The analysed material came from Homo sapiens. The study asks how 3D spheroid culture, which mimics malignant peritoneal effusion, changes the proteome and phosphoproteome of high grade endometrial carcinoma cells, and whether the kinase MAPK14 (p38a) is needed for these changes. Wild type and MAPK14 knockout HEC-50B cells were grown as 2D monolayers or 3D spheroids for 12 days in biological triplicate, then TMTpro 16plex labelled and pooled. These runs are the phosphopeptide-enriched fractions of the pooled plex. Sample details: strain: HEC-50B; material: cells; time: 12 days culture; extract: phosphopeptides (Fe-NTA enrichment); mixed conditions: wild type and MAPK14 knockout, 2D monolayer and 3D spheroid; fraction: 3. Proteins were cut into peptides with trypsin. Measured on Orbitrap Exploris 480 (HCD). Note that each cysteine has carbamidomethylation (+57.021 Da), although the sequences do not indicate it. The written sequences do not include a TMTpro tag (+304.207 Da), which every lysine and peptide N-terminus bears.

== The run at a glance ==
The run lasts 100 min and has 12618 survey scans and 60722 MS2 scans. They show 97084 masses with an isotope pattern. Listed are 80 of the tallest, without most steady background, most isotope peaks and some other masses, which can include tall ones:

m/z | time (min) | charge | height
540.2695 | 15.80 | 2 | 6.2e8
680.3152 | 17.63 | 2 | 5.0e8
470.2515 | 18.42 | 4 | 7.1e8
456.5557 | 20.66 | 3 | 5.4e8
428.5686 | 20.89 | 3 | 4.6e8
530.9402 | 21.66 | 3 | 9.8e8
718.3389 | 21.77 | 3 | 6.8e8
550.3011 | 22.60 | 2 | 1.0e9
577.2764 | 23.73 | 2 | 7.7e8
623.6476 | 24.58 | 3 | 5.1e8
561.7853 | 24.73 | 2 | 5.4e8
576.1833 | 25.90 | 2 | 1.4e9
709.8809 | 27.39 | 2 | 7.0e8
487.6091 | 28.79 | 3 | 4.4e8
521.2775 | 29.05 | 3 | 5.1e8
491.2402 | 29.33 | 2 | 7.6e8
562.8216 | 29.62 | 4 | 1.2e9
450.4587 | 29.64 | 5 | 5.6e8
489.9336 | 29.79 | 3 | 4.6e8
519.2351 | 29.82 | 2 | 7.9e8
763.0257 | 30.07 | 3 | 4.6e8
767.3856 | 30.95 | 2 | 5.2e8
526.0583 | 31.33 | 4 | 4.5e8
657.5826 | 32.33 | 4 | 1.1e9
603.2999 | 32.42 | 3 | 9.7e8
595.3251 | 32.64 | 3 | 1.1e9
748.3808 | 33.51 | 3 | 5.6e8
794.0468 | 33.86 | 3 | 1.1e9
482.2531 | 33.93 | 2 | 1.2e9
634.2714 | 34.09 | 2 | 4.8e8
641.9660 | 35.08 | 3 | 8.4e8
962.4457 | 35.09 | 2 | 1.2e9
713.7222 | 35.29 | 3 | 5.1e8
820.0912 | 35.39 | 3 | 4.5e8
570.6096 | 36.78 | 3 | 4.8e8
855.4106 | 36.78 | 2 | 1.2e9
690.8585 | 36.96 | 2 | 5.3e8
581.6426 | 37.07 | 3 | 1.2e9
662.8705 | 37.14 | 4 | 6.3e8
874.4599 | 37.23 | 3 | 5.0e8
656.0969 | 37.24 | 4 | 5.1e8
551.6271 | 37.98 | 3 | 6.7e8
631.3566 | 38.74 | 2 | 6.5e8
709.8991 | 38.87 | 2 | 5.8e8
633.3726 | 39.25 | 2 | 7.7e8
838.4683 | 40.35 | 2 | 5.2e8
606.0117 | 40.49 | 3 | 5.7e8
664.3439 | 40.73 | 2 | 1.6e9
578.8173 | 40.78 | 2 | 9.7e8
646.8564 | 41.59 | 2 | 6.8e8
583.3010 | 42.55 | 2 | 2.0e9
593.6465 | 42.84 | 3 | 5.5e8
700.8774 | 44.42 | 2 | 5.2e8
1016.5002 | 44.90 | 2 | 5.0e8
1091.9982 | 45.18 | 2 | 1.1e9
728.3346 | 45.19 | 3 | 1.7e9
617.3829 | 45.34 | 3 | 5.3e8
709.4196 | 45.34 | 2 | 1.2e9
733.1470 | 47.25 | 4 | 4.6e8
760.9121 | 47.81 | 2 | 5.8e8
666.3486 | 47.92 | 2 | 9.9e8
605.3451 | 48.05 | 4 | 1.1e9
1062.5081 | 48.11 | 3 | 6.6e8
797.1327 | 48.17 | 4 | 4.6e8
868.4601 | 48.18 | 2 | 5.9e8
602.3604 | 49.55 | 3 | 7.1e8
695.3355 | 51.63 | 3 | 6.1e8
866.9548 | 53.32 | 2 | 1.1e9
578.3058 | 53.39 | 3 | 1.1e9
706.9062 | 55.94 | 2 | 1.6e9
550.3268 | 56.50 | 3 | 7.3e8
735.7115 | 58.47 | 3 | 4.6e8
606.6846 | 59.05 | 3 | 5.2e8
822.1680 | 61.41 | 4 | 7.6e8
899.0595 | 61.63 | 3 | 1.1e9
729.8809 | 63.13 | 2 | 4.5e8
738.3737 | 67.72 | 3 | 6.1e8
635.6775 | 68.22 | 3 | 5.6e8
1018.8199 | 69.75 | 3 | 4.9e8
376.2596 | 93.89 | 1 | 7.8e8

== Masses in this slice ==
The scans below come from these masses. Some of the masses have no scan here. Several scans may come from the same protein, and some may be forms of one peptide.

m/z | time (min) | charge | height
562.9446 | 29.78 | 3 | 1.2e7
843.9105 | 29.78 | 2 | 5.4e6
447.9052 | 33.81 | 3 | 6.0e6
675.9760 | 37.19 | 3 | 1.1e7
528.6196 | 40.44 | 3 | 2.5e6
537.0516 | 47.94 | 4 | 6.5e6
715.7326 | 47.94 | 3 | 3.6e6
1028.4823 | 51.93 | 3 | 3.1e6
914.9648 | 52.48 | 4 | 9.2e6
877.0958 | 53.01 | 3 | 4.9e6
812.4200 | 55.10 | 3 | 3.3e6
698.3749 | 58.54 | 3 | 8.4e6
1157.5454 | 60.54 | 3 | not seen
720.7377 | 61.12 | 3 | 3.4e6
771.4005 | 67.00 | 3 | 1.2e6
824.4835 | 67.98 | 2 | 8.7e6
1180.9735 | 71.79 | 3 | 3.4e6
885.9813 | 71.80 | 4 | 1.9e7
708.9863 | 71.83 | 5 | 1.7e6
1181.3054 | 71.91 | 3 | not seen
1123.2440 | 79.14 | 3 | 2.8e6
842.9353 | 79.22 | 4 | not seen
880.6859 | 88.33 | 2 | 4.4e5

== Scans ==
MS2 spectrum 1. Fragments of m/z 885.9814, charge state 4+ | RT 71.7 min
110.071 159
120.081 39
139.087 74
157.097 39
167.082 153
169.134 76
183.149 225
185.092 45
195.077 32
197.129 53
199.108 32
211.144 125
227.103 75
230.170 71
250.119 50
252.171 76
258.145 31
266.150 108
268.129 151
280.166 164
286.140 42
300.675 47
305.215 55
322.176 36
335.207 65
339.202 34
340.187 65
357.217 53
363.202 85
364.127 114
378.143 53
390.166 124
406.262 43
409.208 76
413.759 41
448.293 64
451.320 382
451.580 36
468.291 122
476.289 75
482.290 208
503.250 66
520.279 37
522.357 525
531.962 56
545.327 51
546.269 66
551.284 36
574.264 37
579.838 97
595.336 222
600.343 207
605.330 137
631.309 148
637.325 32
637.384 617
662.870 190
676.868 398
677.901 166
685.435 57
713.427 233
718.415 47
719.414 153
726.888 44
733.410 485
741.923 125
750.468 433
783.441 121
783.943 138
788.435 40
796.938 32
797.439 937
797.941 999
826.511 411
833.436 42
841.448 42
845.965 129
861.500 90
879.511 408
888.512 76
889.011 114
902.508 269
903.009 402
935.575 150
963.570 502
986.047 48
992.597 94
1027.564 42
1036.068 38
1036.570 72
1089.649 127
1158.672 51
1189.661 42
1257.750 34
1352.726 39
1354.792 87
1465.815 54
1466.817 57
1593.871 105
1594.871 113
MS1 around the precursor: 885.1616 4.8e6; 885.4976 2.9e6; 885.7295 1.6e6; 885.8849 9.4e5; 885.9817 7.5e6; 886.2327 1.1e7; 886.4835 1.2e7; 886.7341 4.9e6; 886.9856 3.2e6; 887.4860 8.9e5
Candidates: {"TGHILHPEYLQPLPSTPVS(+79.97)PIELDAK": 0.99}
Protein: Zinc finger protein 503 (ZNF503, Q96F45)
Assignments: 451.320 y(1)+, 522.357 y(2)+, 637.384 y(3)+, 750.468 y(4)+, 879.511 y(5)+, 992.597 y(6)+, 1089.649 y(7)+, 545.327 y(7)++, 726.888 y(10)++, 406.262 b(1)+, 600.343 b(3)+, 300.675 b(3)++, 713.427 b(4)+, 357.217 b(4)++, 826.511 b(5)+, 413.759 b(5)++, 963.570 b(6)+, 482.290 b(6)++, 1189.661 b(8)+, 595.336 b(8)++, 1352.726 b(9)+, 676.868 b(9)++, 451.580 b(9)+++, 1465.815 b(10)+, 733.410 b(10)++, 1593.871 b(11)+, 797.439 b(11)++, 531.962 b(11)+++, 845.965 b(12)++, 902.508 b(13)++, 1158.672 y(8)-H3PO4+, 579.838 y(8)-H3PO4++, 1354.792 y(10)-H3PO4+, 677.901 y(10)-H3PO4++, 788.435 b(11)-H2O++, 1036.068 b(16)-H2O++, 1036.570 b(16)-NH3++, 685.435 a(4)+, 935.575 a(6)+, 157.097 int PS-CO, 167.082 int PS-H2O, 169.134 int PV-CO, 183.149 int PL-CO, 185.092 int PS, 197.129 int PV, 199.108 int TP, 211.144 int PL, 227.103 int PE, 268.129 int PST-H2O, 286.140 int PST, 322.176 int PIE-H2O, 339.202 int LQP, 340.187 int PIE, 364.127 int PVS(+79.97), 378.143 int S(+79.97)PI, 390.166 int PEY, 503.250 int PEYL, 574.264 int PVS(+79.97)PI, 631.309 int PEYLQ, 110.071 imm(H), 305.215 cleaved tag, 797.941 b(11)++ 13C, 903.009 b(13)++ 13C, 1466.817 b(10)+ 13C, 1594.871 b(11)+ 13C

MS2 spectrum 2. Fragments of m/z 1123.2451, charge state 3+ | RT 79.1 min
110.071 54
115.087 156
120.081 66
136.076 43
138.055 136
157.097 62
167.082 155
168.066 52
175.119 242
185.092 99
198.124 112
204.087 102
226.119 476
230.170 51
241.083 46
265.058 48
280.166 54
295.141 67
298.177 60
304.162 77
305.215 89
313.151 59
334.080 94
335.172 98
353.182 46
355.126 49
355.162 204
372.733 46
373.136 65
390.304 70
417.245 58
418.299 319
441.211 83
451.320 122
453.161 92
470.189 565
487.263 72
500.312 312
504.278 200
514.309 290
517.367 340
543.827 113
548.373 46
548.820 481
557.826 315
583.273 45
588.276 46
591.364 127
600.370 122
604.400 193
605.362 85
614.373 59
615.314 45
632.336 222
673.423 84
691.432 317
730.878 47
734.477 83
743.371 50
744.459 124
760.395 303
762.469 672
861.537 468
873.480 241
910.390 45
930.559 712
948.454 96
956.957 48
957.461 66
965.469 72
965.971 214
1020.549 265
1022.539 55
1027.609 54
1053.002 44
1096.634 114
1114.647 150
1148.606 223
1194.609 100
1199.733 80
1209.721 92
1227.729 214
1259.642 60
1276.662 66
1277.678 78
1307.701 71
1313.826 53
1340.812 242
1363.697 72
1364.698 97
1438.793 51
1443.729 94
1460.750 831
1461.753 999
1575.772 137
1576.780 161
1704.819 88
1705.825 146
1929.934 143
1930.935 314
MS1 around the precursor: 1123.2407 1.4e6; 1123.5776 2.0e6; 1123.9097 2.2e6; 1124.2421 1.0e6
Candidates: {"LVSSAVS(+79.97)PSIIPQEDPSQQFLQQSLER": 0.99}
Protein: Integrator complex subunit 4 (INTS4, Q96HW7)
Assignments: 175.119 y(1)+, 304.162 y(2)+, 417.245 y(3)+, 504.278 y(4)+, 632.336 y(5)+, 760.395 y(6)+, 873.480 y(7)+, 1020.549 y(8)+, 1148.606 y(9)+, 1276.662 y(10)+, 1363.697 y(11)+, 1460.750 y(12)+, 730.878 y(12)++, 1575.772 y(13)+, 1704.819 y(14)+, 1929.934 y(16)+, 965.469 y(16)++, 418.299 b(1)+, 517.367 b(2)+, 604.400 b(3)+, 691.432 b(4)+, 762.469 b(5)+, 861.537 b(6)+, 1438.793 b(11)+, 615.314 y(5)-NH3+, 743.371 y(6)-NH3+, 1259.642 y(10)-NH3+, 1443.729 y(12)-NH3+, 956.957 y(16)-NH3++, 673.423 b(4)-H2O+, 744.459 b(5)-H2O+, 930.559 b(7)-H3PO4+, 1027.609 b(8)-H3PO4+, 1114.647 b(9)-H3PO4+, 1194.609 b(9)-H2O+, 1227.729 b(10)-H3PO4+, 1307.701 b(10)-H2O+, 1340.812 b(11)-H3PO4+, 390.304 a(1)+, 734.477 a(5)+, 157.097 int PS-CO, 167.082 int PS-H2O, 185.092 int PS, 198.124 int PQ-CO, 226.119 int PQ, 265.058 int S(+79.97)P, 280.166 int PSI-H2O, 295.141 int PSQ-H2O, 298.177 int PSI, 313.151 int PSQ, 355.126 int QED-H2O, 355.162 int PQE, 373.136 int QED, 441.211 int PSQQ, 470.189 int PQED, 588.276 int PSQQF, 120.081 imm(F), 305.215 cleaved tag, 957.461 y(16)-NH3++ 13C, 1364.698 y(11)+ 13C, 1461.753 y(12)+ 13C, 1576.780 y(13)+ 13C, 1705.825 y(14)+ 13C, 1930.935 y(16)+ 13C

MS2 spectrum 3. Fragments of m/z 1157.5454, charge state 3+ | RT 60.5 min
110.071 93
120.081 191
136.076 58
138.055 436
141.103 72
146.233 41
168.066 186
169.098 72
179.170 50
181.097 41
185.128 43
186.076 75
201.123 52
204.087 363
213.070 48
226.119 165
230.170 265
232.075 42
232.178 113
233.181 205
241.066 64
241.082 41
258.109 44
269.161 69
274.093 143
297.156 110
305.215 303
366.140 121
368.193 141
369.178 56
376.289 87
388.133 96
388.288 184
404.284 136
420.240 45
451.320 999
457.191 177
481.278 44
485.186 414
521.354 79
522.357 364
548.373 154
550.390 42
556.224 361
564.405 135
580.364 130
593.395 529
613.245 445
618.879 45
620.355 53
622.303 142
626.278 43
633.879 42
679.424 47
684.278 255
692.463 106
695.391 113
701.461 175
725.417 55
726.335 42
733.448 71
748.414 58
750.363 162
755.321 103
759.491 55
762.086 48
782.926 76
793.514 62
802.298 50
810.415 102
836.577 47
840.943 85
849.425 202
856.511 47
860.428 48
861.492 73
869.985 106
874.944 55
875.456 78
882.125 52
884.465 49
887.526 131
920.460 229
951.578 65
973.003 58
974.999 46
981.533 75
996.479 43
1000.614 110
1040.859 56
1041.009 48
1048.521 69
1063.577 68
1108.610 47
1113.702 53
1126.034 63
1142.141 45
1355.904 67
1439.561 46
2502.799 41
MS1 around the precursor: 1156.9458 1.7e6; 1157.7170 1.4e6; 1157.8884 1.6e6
Candidates: {"DSDQVAQSDGEES(+79.97)PAAEEQLLGEHIK": 0.50, "DSDQVAQS(+79.97)DGEESPAAEEQLLGEHIK": 0.40}
The site of the modification is ambiguous.
Protein: Protein transport protein Sec31A (SEC31A, O94979)
Assignments for the leading candidate: 451.320 y(1)+, 564.405 y(2)+, 701.461 y(3)+, 887.526 y(5)+, 1000.614 y(6)+, 1113.702 y(7)+, 869.985 y(13)++, 420.240 b(1)+, 622.303 b(3)+, 750.363 b(4)+, 849.425 b(5)+, 920.460 b(6)+, 1048.521 b(7)+, 369.178 int PAAE, 626.278 int PAAEEQ, 110.071 imm(H), 305.215 cleaved tag

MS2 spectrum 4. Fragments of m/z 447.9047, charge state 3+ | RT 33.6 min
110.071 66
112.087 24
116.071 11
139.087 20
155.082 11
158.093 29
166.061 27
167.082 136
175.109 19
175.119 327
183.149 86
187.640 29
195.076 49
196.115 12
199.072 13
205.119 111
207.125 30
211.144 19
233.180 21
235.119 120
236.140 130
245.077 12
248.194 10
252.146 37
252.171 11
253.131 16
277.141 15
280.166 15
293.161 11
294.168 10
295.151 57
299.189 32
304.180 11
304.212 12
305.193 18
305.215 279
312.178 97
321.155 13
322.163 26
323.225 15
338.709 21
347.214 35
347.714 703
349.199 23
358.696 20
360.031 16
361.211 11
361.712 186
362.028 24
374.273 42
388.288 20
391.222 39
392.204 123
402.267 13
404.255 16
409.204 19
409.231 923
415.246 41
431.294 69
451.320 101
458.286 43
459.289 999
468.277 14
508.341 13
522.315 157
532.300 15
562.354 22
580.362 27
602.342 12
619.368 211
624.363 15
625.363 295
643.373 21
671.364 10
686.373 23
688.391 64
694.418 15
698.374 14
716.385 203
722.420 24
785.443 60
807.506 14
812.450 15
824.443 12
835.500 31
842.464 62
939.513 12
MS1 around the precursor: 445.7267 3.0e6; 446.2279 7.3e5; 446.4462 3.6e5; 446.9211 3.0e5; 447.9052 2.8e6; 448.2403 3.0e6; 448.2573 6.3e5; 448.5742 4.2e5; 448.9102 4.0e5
Candidates: not identified

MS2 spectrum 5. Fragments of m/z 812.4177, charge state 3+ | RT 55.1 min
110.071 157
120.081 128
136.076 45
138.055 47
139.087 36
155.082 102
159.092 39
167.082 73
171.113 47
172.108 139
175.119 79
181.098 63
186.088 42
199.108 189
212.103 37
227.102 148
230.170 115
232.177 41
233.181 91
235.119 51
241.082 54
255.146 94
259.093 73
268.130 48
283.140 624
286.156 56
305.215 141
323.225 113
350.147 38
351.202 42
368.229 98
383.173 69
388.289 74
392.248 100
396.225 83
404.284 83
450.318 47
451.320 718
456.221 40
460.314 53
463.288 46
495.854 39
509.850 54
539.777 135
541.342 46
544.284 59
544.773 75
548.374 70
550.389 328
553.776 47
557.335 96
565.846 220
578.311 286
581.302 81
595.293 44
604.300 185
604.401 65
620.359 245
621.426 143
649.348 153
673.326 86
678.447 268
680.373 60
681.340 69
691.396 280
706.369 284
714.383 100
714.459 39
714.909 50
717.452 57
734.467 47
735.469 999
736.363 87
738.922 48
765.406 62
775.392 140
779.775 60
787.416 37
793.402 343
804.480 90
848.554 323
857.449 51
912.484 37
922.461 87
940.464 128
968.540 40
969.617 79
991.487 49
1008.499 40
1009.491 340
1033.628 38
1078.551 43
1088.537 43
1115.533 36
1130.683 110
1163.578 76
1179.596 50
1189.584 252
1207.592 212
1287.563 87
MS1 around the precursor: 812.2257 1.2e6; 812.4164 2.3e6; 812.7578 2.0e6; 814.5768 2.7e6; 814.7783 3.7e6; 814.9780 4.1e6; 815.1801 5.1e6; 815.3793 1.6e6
Candidates: {"SADAGSFS(+79.97)PTPGQIGGAVK": 0.98}
Protein: Phosphatidylinositol 4-phosphate 3-kinase C2 domain-containing subunit alpha (PIK3C2A, O00443)
Assignments: 451.320 y(1)+, 550.389 y(2)+, 621.426 y(3)+, 678.447 y(4)+, 735.469 y(5)+, 848.554 y(6)+, 1033.628 y(8)+, 1130.683 y(9)+, 565.846 y(9)++, 392.248 b(1)+, 463.288 b(2)+, 578.311 b(3)+, 649.348 b(4)+, 706.369 b(5)+, 793.402 b(6)+, 940.464 b(7)+, 604.401 y(3)-NH3+, 557.335 y(9)-NH3++, 775.392 b(6)-H2O+, 922.461 b(7)-H2O+, 1009.491 b(8)-H3PO4+, 1207.592 b(10)-H3PO4+, 1287.563 b(10)-H2O+, 765.406 a(6)+, 155.082 int PG, 171.113 int IG, 181.098 int PT-H2O, 186.088 int GQ, 199.108 int PT, 283.140 int PGQ, 396.225 int PGQI, 120.081 imm(F), 305.215 cleaved tag

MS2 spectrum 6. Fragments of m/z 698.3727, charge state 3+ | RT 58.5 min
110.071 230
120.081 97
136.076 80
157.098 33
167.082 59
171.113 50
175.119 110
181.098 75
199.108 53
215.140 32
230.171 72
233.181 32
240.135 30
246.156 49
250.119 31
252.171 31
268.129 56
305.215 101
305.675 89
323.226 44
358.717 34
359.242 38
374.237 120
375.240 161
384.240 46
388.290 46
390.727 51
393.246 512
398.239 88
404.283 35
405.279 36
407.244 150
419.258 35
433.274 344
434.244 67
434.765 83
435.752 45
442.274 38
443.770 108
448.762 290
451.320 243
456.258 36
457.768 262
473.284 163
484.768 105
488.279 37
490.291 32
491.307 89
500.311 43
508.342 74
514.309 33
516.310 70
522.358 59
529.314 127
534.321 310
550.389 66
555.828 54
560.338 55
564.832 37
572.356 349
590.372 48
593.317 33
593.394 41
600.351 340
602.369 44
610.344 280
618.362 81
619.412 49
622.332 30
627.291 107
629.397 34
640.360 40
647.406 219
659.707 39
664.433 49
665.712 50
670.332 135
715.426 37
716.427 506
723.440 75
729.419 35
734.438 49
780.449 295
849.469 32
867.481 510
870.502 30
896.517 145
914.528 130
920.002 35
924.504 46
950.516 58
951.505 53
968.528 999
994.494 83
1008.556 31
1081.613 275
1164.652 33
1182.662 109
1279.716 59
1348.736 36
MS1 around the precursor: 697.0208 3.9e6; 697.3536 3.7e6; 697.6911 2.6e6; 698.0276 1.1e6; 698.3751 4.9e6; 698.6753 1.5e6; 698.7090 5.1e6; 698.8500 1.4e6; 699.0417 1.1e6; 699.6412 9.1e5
Candidates: {"QTLS(+79.97)PTITSGLHNIAR": 0.99}
Protein: Protein transport protein Sec31A (SEC31A, O94979)
Assignments: 175.119 y(1)+, 246.156 y(2)+, 359.242 y(3)+, 473.284 y(4)+, 610.344 y(5)+, 305.675 y(5)++, 780.449 y(7)+, 390.727 y(7)++, 867.481 y(8)+, 434.244 y(8)++, 968.528 y(9)+, 484.768 y(9)++, 1081.613 y(10)+, 1182.662 y(11)+, 1279.716 y(12)+, 640.360 y(12)++, 433.274 b(1)+, 534.321 b(2)+, 647.406 b(3)+, 456.258 y(4)-NH3+, 593.317 y(5)-NH3+, 849.469 y(8)-H2O+, 950.516 y(9)-H2O+, 951.505 y(9)-NH3+, 1164.652 y(11)-H2O+, 1348.736 y(13)-H3PO4+, 516.310 b(2)-H2O+, 629.397 b(3)-H2O+, 716.427 b(4)-H3PO4+, 914.528 b(6)-H3PO4+, 994.494 b(6)-H2O+, 405.279 a(1)+, 619.412 a(3)+, 665.712 precursor-H3PO4+++, 171.113 int GL, 181.098 int PT-H2O, 199.108 int PT, 215.140 int TL, 110.071 imm(H), 305.215 cleaved tag

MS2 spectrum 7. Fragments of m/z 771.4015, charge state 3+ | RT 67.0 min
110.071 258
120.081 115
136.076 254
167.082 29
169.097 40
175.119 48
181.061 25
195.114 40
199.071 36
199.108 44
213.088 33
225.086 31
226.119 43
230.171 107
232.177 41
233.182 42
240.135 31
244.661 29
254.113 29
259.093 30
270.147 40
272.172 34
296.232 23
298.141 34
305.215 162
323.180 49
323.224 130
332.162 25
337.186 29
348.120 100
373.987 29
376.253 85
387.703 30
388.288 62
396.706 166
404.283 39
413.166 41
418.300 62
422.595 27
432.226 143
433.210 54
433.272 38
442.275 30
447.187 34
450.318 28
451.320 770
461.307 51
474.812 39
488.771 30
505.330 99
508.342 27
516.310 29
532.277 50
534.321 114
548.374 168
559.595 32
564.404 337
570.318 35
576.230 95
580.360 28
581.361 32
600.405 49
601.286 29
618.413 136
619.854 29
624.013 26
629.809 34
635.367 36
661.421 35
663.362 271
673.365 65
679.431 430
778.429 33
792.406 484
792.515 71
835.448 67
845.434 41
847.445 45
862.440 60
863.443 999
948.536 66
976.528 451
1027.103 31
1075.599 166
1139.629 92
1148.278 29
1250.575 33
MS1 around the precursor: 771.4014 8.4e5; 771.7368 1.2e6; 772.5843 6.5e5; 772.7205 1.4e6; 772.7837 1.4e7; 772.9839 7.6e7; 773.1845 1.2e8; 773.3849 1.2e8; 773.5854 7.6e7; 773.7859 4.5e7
Candidates: {"AGTEEAIVYS(+79.97)DIDLK": 0.99}
Protein: Omega-amidase NIT2 (NIT2, Q9NQR4)
Assignments: 451.320 y(1)+, 564.404 y(2)+, 679.431 y(3)+, 792.515 y(4)+, 376.253 b(1)+, 433.272 b(2)+, 534.321 b(3)+, 663.362 b(4)+, 792.406 b(5)+, 863.443 b(6)+, 976.528 b(7)+, 1075.599 b(8)+, 661.421 y(3)-H2O+, 1139.629 y(7)-H3PO4+, 570.318 y(7)-H3PO4++, 619.854 y(8)-H3PO4++, 516.310 b(3)-H2O+, 845.434 b(6)-H2O+, 635.367 a(4)+, 835.448 a(6)+, 948.536 a(7)+, 259.093 int EE, 136.076 imm(Y), 305.215 cleaved tag

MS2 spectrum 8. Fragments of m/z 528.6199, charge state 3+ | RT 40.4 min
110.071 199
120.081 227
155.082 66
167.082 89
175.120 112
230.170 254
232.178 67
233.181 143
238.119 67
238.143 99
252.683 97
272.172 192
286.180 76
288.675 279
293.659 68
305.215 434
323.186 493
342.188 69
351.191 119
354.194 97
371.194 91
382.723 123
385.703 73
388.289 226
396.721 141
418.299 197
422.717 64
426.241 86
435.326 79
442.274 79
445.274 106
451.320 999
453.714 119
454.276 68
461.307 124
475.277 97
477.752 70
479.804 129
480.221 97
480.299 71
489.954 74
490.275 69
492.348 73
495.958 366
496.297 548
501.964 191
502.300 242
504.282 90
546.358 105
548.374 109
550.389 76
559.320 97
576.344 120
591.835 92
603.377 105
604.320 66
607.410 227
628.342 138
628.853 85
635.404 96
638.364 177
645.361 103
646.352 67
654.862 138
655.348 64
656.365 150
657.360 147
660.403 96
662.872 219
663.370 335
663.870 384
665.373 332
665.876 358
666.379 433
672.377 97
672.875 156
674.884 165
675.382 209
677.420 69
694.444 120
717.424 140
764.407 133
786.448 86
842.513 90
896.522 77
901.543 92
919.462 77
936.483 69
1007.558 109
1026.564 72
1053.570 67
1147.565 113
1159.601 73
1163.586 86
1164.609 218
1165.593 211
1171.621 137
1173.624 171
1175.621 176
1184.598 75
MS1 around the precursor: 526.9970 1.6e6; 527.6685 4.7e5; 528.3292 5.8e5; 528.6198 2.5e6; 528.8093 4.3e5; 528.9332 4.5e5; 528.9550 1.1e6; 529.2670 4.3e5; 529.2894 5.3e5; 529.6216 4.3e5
Candidates: {"RDS(+79.97)FSGVK": 0.98}
Protein: AT-rich interactive domain-containing protein 5B (ARID5B, Q14865)
Assignments: 451.320 y(1)+, 550.389 y(2)+, 607.410 y(3)+, 694.444 y(4)+, 576.344 b(2)+, 288.675 b(2)++, 677.420 y(4)-NH3+, 559.320 b(2)-NH3+, 645.361 b(3)-H3PO4+, 323.186 b(3)-H3PO4++, 396.721 b(4)-H3PO4++, 480.221 b(5)-H2O++, 936.483 b(6)-H3PO4+, 495.958 precursor-H3PO4+++, 120.081 imm(F), 305.215 cleaved tag, 496.297 precursor-H3PO4+++ 13C

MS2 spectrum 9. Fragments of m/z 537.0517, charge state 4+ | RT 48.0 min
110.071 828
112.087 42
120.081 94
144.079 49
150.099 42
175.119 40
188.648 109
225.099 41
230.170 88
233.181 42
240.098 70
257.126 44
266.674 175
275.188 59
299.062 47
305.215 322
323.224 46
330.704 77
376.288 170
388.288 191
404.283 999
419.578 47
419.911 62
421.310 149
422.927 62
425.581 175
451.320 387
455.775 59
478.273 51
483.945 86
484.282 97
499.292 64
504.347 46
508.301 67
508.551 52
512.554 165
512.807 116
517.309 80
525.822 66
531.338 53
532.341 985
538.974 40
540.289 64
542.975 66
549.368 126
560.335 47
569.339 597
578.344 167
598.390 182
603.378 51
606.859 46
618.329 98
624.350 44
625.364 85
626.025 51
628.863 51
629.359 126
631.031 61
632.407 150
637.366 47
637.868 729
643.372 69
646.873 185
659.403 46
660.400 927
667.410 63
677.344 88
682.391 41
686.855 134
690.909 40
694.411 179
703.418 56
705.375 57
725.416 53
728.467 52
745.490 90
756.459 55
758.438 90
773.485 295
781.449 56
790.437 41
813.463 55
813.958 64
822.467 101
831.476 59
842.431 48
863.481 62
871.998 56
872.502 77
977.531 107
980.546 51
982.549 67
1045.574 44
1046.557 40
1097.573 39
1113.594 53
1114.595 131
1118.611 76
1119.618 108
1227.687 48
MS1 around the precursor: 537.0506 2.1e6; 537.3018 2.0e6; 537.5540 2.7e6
Candidates: {"VQQLHSLRNS(+79.97)FK": 0.99}
Protein: Pleckstrin-2 (PLEK2, Q9NYT0)
Assignments: 451.320 y(1)+, 598.390 y(2)+, 618.329 y(7)++, 686.855 y(8)++, 404.283 b(1)+, 532.341 b(2)+, 660.400 b(3)+, 773.485 b(4)+, 455.775 b(5)++, 499.292 b(6)++, 422.927 b(8)+++, 690.909 b(9)++, 667.410 y(3)-H3PO4+, 781.449 y(4)-H3PO4+, 525.822 y(6)-H3PO4++, 569.339 y(7)-H3PO4++, 637.868 y(8)-H3PO4++, 694.411 y(9)-H3PO4++, 758.438 y(10)-H3PO4++, 822.467 y(11)-H3PO4++, 643.372 b(3)-NH3+, 756.459 b(4)-NH3+, 980.546 b(6)-NH3+, 682.391 b(9)-NH3++, 725.416 b(10)-H3PO4++, 376.288 a(1)+, 504.347 a(2)+, 632.407 a(3)+, 745.490 a(4)+, 512.554 precursor-H3PO4++++, 225.099 int HS, 257.126 int QQ, 110.071 imm(H), 112.087 imm(R-NH3), 120.081 imm(F), 305.215 cleaved tag, 512.807 precursor-H3PO4++++ 13C

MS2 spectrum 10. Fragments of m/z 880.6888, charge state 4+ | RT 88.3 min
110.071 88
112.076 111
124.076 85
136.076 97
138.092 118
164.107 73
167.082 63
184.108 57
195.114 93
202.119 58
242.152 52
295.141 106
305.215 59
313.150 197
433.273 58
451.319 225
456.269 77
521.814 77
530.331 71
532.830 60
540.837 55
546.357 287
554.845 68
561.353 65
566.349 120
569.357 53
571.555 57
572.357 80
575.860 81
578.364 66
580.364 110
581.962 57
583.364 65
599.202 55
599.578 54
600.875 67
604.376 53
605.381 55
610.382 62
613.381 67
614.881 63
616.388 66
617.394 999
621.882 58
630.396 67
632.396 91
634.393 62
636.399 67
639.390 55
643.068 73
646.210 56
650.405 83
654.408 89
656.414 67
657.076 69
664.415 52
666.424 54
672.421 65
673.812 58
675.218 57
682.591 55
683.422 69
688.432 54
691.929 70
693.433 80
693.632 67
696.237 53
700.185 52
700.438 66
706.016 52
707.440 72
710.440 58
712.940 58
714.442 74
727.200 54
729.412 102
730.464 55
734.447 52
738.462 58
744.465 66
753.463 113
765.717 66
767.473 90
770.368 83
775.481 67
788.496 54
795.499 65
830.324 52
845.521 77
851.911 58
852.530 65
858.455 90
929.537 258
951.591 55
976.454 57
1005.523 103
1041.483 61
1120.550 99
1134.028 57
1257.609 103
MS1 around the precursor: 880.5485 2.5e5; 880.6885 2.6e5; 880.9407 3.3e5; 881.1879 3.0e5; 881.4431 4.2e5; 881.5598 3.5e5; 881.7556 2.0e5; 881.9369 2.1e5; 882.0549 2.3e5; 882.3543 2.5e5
Candidates: {"AGIAPSQILSVES(+79.97)YFSDIHDFEYDK": 0.50, "AGIAPSQILSVESYFS(+79.97)DIHDFEYDK": 0.40, "AGIAPSQILS(+79.97)VESYFSDIHDFEYDK": 0.10}
The site of the modification is ambiguous.
Protein: Phosphoinositide 3-kinase regulatory subunit 4 (PIK3R4, Q99570)
Assignments for the leading candidate: 451.319 y(1)+, 566.349 y(2)+, 729.412 y(3)+, 858.455 y(4)+, 1005.523 y(5)+, 1120.550 y(6)+, 1257.609 y(7)+, 433.273 b(2)+, 546.357 b(3)+, 617.394 b(4)+, 714.442 b(5)+, 929.537 b(7)+, 976.454 y(13)-H3PO4++, 1134.028 y(16)-H3PO4++, 242.152 int GIA, 295.141 int PSQ-H2O, 313.150 int PSQ, 110.071 imm(H), 136.076 imm(Y), 305.215 cleaved tag

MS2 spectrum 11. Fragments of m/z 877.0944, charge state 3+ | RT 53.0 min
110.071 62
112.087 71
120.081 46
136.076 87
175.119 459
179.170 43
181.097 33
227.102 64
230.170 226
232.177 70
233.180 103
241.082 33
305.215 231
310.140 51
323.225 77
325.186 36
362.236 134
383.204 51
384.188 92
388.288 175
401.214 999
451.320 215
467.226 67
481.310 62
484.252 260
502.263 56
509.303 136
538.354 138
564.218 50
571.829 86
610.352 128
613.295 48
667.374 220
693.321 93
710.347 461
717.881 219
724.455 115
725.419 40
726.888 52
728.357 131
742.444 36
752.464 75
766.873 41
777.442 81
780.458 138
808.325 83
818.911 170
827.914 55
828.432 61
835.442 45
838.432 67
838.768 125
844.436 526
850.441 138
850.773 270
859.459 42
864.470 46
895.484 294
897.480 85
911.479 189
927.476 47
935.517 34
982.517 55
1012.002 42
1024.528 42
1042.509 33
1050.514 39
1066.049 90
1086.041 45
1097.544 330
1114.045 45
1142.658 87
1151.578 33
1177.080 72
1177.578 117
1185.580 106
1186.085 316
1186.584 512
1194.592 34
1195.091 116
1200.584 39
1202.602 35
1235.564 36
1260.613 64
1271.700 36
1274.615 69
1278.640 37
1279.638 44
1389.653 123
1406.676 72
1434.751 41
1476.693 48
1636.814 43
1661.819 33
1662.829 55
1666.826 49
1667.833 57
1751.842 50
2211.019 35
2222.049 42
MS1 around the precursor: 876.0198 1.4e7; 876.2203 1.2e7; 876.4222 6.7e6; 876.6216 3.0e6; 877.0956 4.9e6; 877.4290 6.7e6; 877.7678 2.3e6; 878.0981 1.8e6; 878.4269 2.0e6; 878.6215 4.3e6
Candidates: {"GFTGIDSDYEKPET(+79.97)PER": 0.99}
Protein: Bifunctional 3'-phosphoadenosine 5'-phosphosulfate synthase 2 (PAPSS2, O95340)
Assignments: 175.119 y(1)+, 401.214 y(3)+, 808.325 y(6)+, 766.873 y(9)++, 362.236 b(1)+, 509.303 b(2)+, 610.352 b(3)+, 667.374 b(4)+, 780.458 b(5)+, 895.484 b(6)+, 982.517 b(7)+, 1097.544 b(8)+, 1260.613 b(9)+, 1389.653 b(10)+, 911.479 b(11)++, 1024.528 b(13)++, 383.204 y(3)-H2O+, 384.188 y(3)-NH3+, 484.252 y(4)-H3PO4+, 564.218 y(4)-H2O+, 613.295 y(5)-H3PO4+, 710.347 y(6)-H3PO4+, 1142.658 y(7)-H3PO4+, 571.829 y(7)-H3PO4++, 1271.700 y(8)-H3PO4+, 1434.751 y(9)-H3PO4+, 717.881 y(9)-H3PO4++, 1636.814 y(11)-H3PO4+, 818.911 y(11)-H3PO4++, 1751.842 y(12)-H3PO4+, 1012.002 y(15)-H3PO4++, 1066.049 b(14)-H3PO4++, 481.310 a(2)+, 752.464 a(5)+, 844.436 precursor-H3PO4+++, 227.102 int PE, 725.419 int YEK, 112.087 imm(R-NH3), 120.081 imm(F), 136.076 imm(Y), 305.215 cleaved tag

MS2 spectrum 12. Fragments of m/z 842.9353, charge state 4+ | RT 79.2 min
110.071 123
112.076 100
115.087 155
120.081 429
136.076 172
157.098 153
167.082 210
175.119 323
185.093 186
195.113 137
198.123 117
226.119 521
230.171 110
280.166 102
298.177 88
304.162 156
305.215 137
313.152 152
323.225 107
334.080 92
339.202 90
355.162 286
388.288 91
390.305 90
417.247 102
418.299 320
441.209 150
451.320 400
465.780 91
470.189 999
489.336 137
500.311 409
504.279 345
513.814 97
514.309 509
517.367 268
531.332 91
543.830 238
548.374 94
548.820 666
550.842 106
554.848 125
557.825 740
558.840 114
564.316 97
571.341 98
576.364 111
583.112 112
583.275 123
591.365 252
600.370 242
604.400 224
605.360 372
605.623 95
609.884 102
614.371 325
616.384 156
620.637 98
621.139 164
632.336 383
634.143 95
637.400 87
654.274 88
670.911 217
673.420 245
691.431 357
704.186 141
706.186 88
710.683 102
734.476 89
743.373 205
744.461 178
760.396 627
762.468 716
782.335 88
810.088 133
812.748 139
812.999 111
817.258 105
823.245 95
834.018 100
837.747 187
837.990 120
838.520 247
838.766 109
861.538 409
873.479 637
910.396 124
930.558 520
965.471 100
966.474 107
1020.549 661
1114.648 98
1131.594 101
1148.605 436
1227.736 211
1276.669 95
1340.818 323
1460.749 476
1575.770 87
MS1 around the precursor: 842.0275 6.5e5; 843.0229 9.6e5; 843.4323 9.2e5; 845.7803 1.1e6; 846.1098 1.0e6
Candidates: {"LVSSAVS(+79.97)PSIIPQEDPSQQFLQQSLER at M+1": 0.98}
Protein: Integrator complex subunit 4 (INTS4, Q96HW7)
Assignments: 175.119 y(1)+, 304.162 y(2)+, 417.247 y(3)+, 504.279 y(4)+, 632.336 y(5)+, 760.396 y(6)+, 873.479 y(7)+, 1020.549 y(8)+, 1148.605 y(9)+, 1276.669 y(10)+, 1460.749 y(12)+, 1575.770 y(13)+, 965.471 y(16)++, 418.299 b(1)+, 517.367 b(2)+, 604.400 b(3)+, 691.431 b(4)+, 762.468 b(5)+, 861.538 b(6)+, 743.373 y(6)-NH3+, 673.420 b(4)-H2O+, 744.461 b(5)-H2O+, 930.558 b(7)-H3PO4+, 1114.648 b(9)-H3PO4+, 1227.736 b(10)-H3PO4+, 1340.818 b(11)-H3PO4+, 390.305 a(1)+, 734.476 a(5)+, 157.098 int PS-CO, 167.082 int PS-H2O, 185.093 int PS, 198.123 int PQ-CO, 226.119 int PQ, 280.166 int PSI-H2O, 298.177 int PSI, 313.152 int PSQ, 339.202 int IPQ, 355.162 int PQE, 441.209 int PSQQ, 470.189 int PQED, 654.274 int PQEDPS, 120.081 imm(F), 305.215 cleaved tag

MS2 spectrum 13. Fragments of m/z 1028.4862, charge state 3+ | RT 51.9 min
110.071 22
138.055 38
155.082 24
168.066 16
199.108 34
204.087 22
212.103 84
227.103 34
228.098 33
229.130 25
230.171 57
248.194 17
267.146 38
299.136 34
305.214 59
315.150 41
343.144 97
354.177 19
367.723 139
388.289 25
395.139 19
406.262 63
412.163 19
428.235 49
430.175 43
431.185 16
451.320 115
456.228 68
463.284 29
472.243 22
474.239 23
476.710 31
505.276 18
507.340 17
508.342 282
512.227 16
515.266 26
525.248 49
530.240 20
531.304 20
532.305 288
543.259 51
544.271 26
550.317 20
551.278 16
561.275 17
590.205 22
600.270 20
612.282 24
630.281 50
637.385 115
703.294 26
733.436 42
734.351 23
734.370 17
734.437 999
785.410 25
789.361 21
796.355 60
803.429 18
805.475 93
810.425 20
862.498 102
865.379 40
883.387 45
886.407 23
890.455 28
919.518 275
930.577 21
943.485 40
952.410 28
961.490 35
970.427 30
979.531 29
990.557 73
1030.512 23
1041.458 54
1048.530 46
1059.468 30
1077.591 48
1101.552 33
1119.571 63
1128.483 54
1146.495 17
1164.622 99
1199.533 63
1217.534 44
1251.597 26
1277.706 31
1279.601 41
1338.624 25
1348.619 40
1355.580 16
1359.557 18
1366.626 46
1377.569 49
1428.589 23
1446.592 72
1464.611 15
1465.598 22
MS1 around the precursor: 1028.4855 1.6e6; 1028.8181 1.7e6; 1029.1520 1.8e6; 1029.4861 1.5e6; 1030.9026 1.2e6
Candidates: {"TGS(+79.97)PSSSASACSPGGMLSSAGGAPEGK": 0.98}
Protein: Zinc finger protein 503 (ZNF503, Q96F45)
Assignments: 451.320 y(1)+, 508.342 y(2)+, 637.385 y(3)+, 734.437 y(4)+, 367.723 y(4)++, 805.475 y(5)+, 862.498 y(6)+, 919.518 y(7)+, 990.557 y(8)+, 1077.591 y(9)+, 1164.622 y(10)+, 1277.706 y(11)+, 810.425 y(15)++, 406.262 b(1)+, 463.284 b(2)+, 630.281 b(3)+, 1059.468 b(8)+, 1146.495 b(9)+, 1217.534 b(10)+, 1377.569 b(11)+, 1464.611 b(12)+, 532.305 b(3)-H3PO4+, 796.355 b(5)-H2O+, 803.429 b(6)-H3PO4+, 883.387 b(6)-H2O+, 890.455 b(7)-H3PO4+, 970.427 b(7)-H2O+, 961.490 b(8)-H3PO4+, 1041.458 b(8)-H2O+, 1048.530 b(9)-H3PO4+, 1128.483 b(9)-H2O+, 1119.571 b(10)-H3PO4+, 1199.533 b(10)-H2O+, 1279.601 b(11)-H3PO4+, 1359.557 b(11)-H2O+, 1366.626 b(12)-H3PO4+, 1446.592 b(12)-H2O+, 155.082 int PG, 199.108 int PE-CO, 212.103 int PGG, 227.103 int PE, 299.136 int SPGG, 343.144 int PGGM, 456.228 int PGGML, 543.259 int PGGMLS, 305.214 cleaved tag

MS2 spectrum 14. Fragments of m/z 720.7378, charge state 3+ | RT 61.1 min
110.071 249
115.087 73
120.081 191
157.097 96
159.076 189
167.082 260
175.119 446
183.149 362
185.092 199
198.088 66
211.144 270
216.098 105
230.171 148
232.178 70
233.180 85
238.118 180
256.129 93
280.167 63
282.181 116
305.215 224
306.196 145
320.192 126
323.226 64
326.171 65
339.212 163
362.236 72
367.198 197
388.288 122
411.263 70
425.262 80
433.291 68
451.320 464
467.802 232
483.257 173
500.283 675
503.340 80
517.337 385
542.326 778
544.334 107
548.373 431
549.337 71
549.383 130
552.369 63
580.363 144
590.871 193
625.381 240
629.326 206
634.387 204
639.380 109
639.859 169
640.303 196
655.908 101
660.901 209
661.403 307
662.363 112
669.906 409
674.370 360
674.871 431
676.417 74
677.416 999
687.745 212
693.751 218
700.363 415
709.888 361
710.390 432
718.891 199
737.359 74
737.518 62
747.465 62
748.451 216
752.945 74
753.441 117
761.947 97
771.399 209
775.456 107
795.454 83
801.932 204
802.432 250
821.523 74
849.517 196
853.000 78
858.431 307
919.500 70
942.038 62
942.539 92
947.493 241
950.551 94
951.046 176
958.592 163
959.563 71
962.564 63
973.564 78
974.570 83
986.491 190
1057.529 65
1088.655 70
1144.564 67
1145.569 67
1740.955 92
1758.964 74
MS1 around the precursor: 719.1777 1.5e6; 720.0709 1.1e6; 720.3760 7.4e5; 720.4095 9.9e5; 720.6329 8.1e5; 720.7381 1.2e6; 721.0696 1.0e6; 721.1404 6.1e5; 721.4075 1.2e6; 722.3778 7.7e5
Candidates: {"GPT(+79.97)PPLPSAPLAPEK": 0.99}
Protein: AT-rich interactive domain-containing protein 5B (ARID5B, Q14865)
Assignments: 451.320 y(1)+, 580.363 y(2)+, 677.416 y(3)+, 339.212 y(3)++, 748.451 y(4)+, 958.592 y(6)+, 362.236 b(1)+, 640.303 b(3)+, 737.359 b(4)+, 947.493 b(6)+, 542.326 b(3)-H3PO4+, 639.380 b(4)-H3PO4+, 849.517 b(6)-H3PO4+, 919.500 a(6)+, 238.118 int PSA-H2O, 256.129 int PSA, 282.181 int APL, 305.215 cleaved tag

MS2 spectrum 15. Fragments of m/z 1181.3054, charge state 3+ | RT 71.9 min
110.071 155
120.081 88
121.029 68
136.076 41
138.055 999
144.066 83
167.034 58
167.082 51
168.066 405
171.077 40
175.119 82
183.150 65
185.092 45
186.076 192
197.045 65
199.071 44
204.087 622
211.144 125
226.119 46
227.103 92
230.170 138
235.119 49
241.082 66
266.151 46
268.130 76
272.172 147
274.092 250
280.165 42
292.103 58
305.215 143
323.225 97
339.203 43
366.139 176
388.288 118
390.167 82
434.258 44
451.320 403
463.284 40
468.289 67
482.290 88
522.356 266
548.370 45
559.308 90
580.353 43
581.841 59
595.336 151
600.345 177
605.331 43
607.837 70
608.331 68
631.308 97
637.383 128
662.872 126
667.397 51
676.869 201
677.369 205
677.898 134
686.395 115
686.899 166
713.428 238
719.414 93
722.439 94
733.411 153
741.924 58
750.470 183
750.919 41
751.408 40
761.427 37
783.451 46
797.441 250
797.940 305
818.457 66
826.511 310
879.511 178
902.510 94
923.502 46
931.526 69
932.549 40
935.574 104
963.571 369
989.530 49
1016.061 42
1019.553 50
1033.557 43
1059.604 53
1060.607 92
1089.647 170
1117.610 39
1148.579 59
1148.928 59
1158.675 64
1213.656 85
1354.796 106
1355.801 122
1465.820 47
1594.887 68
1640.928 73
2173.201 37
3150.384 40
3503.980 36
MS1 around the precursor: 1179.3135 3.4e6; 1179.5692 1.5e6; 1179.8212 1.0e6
Candidates: {"TGHILHPEYLQPLPSTPVS(+79.97)PIELDAK at M+1": 0.98}
Protein: Zinc finger protein 503 (ZNF503, Q96F45)
Assignments: 451.320 y(1)+, 522.356 y(2)+, 637.383 y(3)+, 750.470 y(4)+, 879.511 y(5)+, 1089.647 y(7)+, 463.284 b(2)+, 600.345 b(3)+, 713.428 b(4)+, 826.511 b(5)+, 963.571 b(6)+, 482.290 b(6)++, 595.336 b(8)++, 676.869 b(9)++, 1465.820 b(10)+, 733.411 b(10)++, 797.441 b(11)++, 902.510 b(13)++, 1158.675 y(8)-H3PO4+, 1354.796 y(10)-H3PO4+, 677.898 y(10)-H3PO4++, 935.574 a(6)+, 339.203 int LQP, 390.167 int PEY, 631.308 int PEYLQ, 110.071 imm(H), 136.076 imm(Y), 305.215 cleaved tag, 677.369 b(9)++ 13C, 797.940 b(11)++ 13C, 1355.801 y(10)-H3PO4+ 13C

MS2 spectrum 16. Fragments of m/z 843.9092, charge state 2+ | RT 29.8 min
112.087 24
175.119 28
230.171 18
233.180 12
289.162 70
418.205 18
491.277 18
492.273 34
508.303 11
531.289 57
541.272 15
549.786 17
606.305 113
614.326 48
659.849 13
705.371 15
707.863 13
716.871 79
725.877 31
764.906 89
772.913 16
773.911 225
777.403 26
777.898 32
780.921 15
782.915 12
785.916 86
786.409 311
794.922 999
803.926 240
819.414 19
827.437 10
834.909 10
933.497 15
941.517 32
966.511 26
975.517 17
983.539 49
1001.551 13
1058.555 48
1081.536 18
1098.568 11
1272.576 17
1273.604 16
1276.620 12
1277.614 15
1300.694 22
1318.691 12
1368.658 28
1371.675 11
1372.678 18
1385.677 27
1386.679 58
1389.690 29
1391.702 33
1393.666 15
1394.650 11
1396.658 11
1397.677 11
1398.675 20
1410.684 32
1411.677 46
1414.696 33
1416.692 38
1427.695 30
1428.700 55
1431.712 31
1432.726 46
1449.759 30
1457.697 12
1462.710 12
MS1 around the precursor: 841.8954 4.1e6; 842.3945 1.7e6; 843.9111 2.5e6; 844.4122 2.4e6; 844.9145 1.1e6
Candidates: {"GEDVNRT(+79.97)LEGGR": 0.99}
Protein: Myotrophin (MTPN, P58546)
Assignments: 175.119 y(1)+, 289.162 y(3)+, 418.205 y(4)+, 531.289 y(5)+, 491.277 b(2)+, 606.305 b(3)+, 705.371 b(4)+, 819.414 b(5)+, 975.517 b(6)+, 614.326 y(6)-H3PO4+, 983.539 y(9)-H3PO4+, 492.273 y(9)-H3PO4++, 1098.568 y(10)-H3PO4+, 549.786 y(10)-H3PO4++, 1058.555 b(7)-H3PO4+, 1300.694 b(9)-H3PO4+, 707.863 b(11)-H3PO4++, 794.922 precursor-H3PO4++, 834.909 precursor-H2O++, 112.087 imm(R-NH3)

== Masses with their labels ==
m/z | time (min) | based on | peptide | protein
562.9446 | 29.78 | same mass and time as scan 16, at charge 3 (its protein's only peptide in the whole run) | GEDVNRT(+79.97)LEGGR | MTPN (rests on one peptide)
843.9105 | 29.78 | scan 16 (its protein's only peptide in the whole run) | GEDVNRT(+79.97)LEGGR | MTPN (rests on one peptide)
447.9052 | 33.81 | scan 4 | not assigned | -
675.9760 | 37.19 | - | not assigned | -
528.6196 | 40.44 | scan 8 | RDS(+79.97)FSGVK | ARID5B
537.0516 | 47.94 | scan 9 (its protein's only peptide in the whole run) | VQQLHSLRNS(+79.97)FK | PLEK2 (rests on one peptide)
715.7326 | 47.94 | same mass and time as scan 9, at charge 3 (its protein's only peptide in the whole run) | VQQLHSLRNS(+79.97)FK | PLEK2 (rests on one peptide)
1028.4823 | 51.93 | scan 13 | TGS(+79.97)PSSSASACSPGGMLSSAGGAPEGK | ZNF503
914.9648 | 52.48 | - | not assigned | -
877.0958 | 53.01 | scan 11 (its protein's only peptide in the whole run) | GFTGIDSDYEKPET(+79.97)PER | PAPSS2 (rests on one peptide)
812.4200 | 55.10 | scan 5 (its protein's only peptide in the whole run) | SADAGSFS(+79.97)PTPGQIGGAVK | PIK3C2A (rests on one peptide)
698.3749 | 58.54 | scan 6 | QTLS(+79.97)PTITSGLHNIAR | SEC31A
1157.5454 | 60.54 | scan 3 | DSDQVAQSDGEES(+79.97)PAAEEQLLGEHIK (site uncertain) | SEC31A
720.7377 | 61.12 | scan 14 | GPT(+79.97)PPLPSAPLAPEK | ARID5B
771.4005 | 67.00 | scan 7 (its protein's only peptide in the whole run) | AGTEEAIVYS(+79.97)DIDLK | NIT2 (rests on one peptide)
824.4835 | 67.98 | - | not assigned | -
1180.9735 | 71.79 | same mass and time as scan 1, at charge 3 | TGHILHPEYLQPLPSTPVS(+79.97)PIELDAK | ZNF503
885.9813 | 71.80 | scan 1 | TGHILHPEYLQPLPSTPVS(+79.97)PIELDAK | ZNF503
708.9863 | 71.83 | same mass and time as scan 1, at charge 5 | TGHILHPEYLQPLPSTPVS(+79.97)PIELDAK | ZNF503
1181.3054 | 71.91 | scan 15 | TGHILHPEYLQPLPSTPVS(+79.97)PIELDAK at M+1 | ZNF503
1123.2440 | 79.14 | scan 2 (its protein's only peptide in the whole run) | LVSSAVS(+79.97)PSIIPQEDPSQQFLQQSLER | INTS4 (rests on one peptide)
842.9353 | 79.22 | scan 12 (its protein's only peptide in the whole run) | LVSSAVS(+79.97)PSIIPQEDPSQQFLQQSLER at M+1 | INTS4 (rests on one peptide)
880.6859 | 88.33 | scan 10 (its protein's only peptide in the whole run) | AGIAPSQILSVES(+79.97)YFSDIHDFEYDK (site uncertain) | PIK3R4 (rests on one peptide)

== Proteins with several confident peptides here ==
- Scans 1, 13 and 15: 2 peptides of Zinc finger protein 503 (ZNF503, Q96F45). These scans cover residues 84-109 and 226-252 of its 646 residues.
- Scans 3 and 6: 2 peptides of Protein transport protein Sec31A (SEC31A, O94979). These scans cover residues 520-545 and 1160-1175 of its 1220 residues.
- Scans 8 and 14: 2 peptides of AT-rich interactive domain-containing protein 5B (ARID5B, Q14865). These scans cover residues 262-269 and 537-551 of its 1188 residues.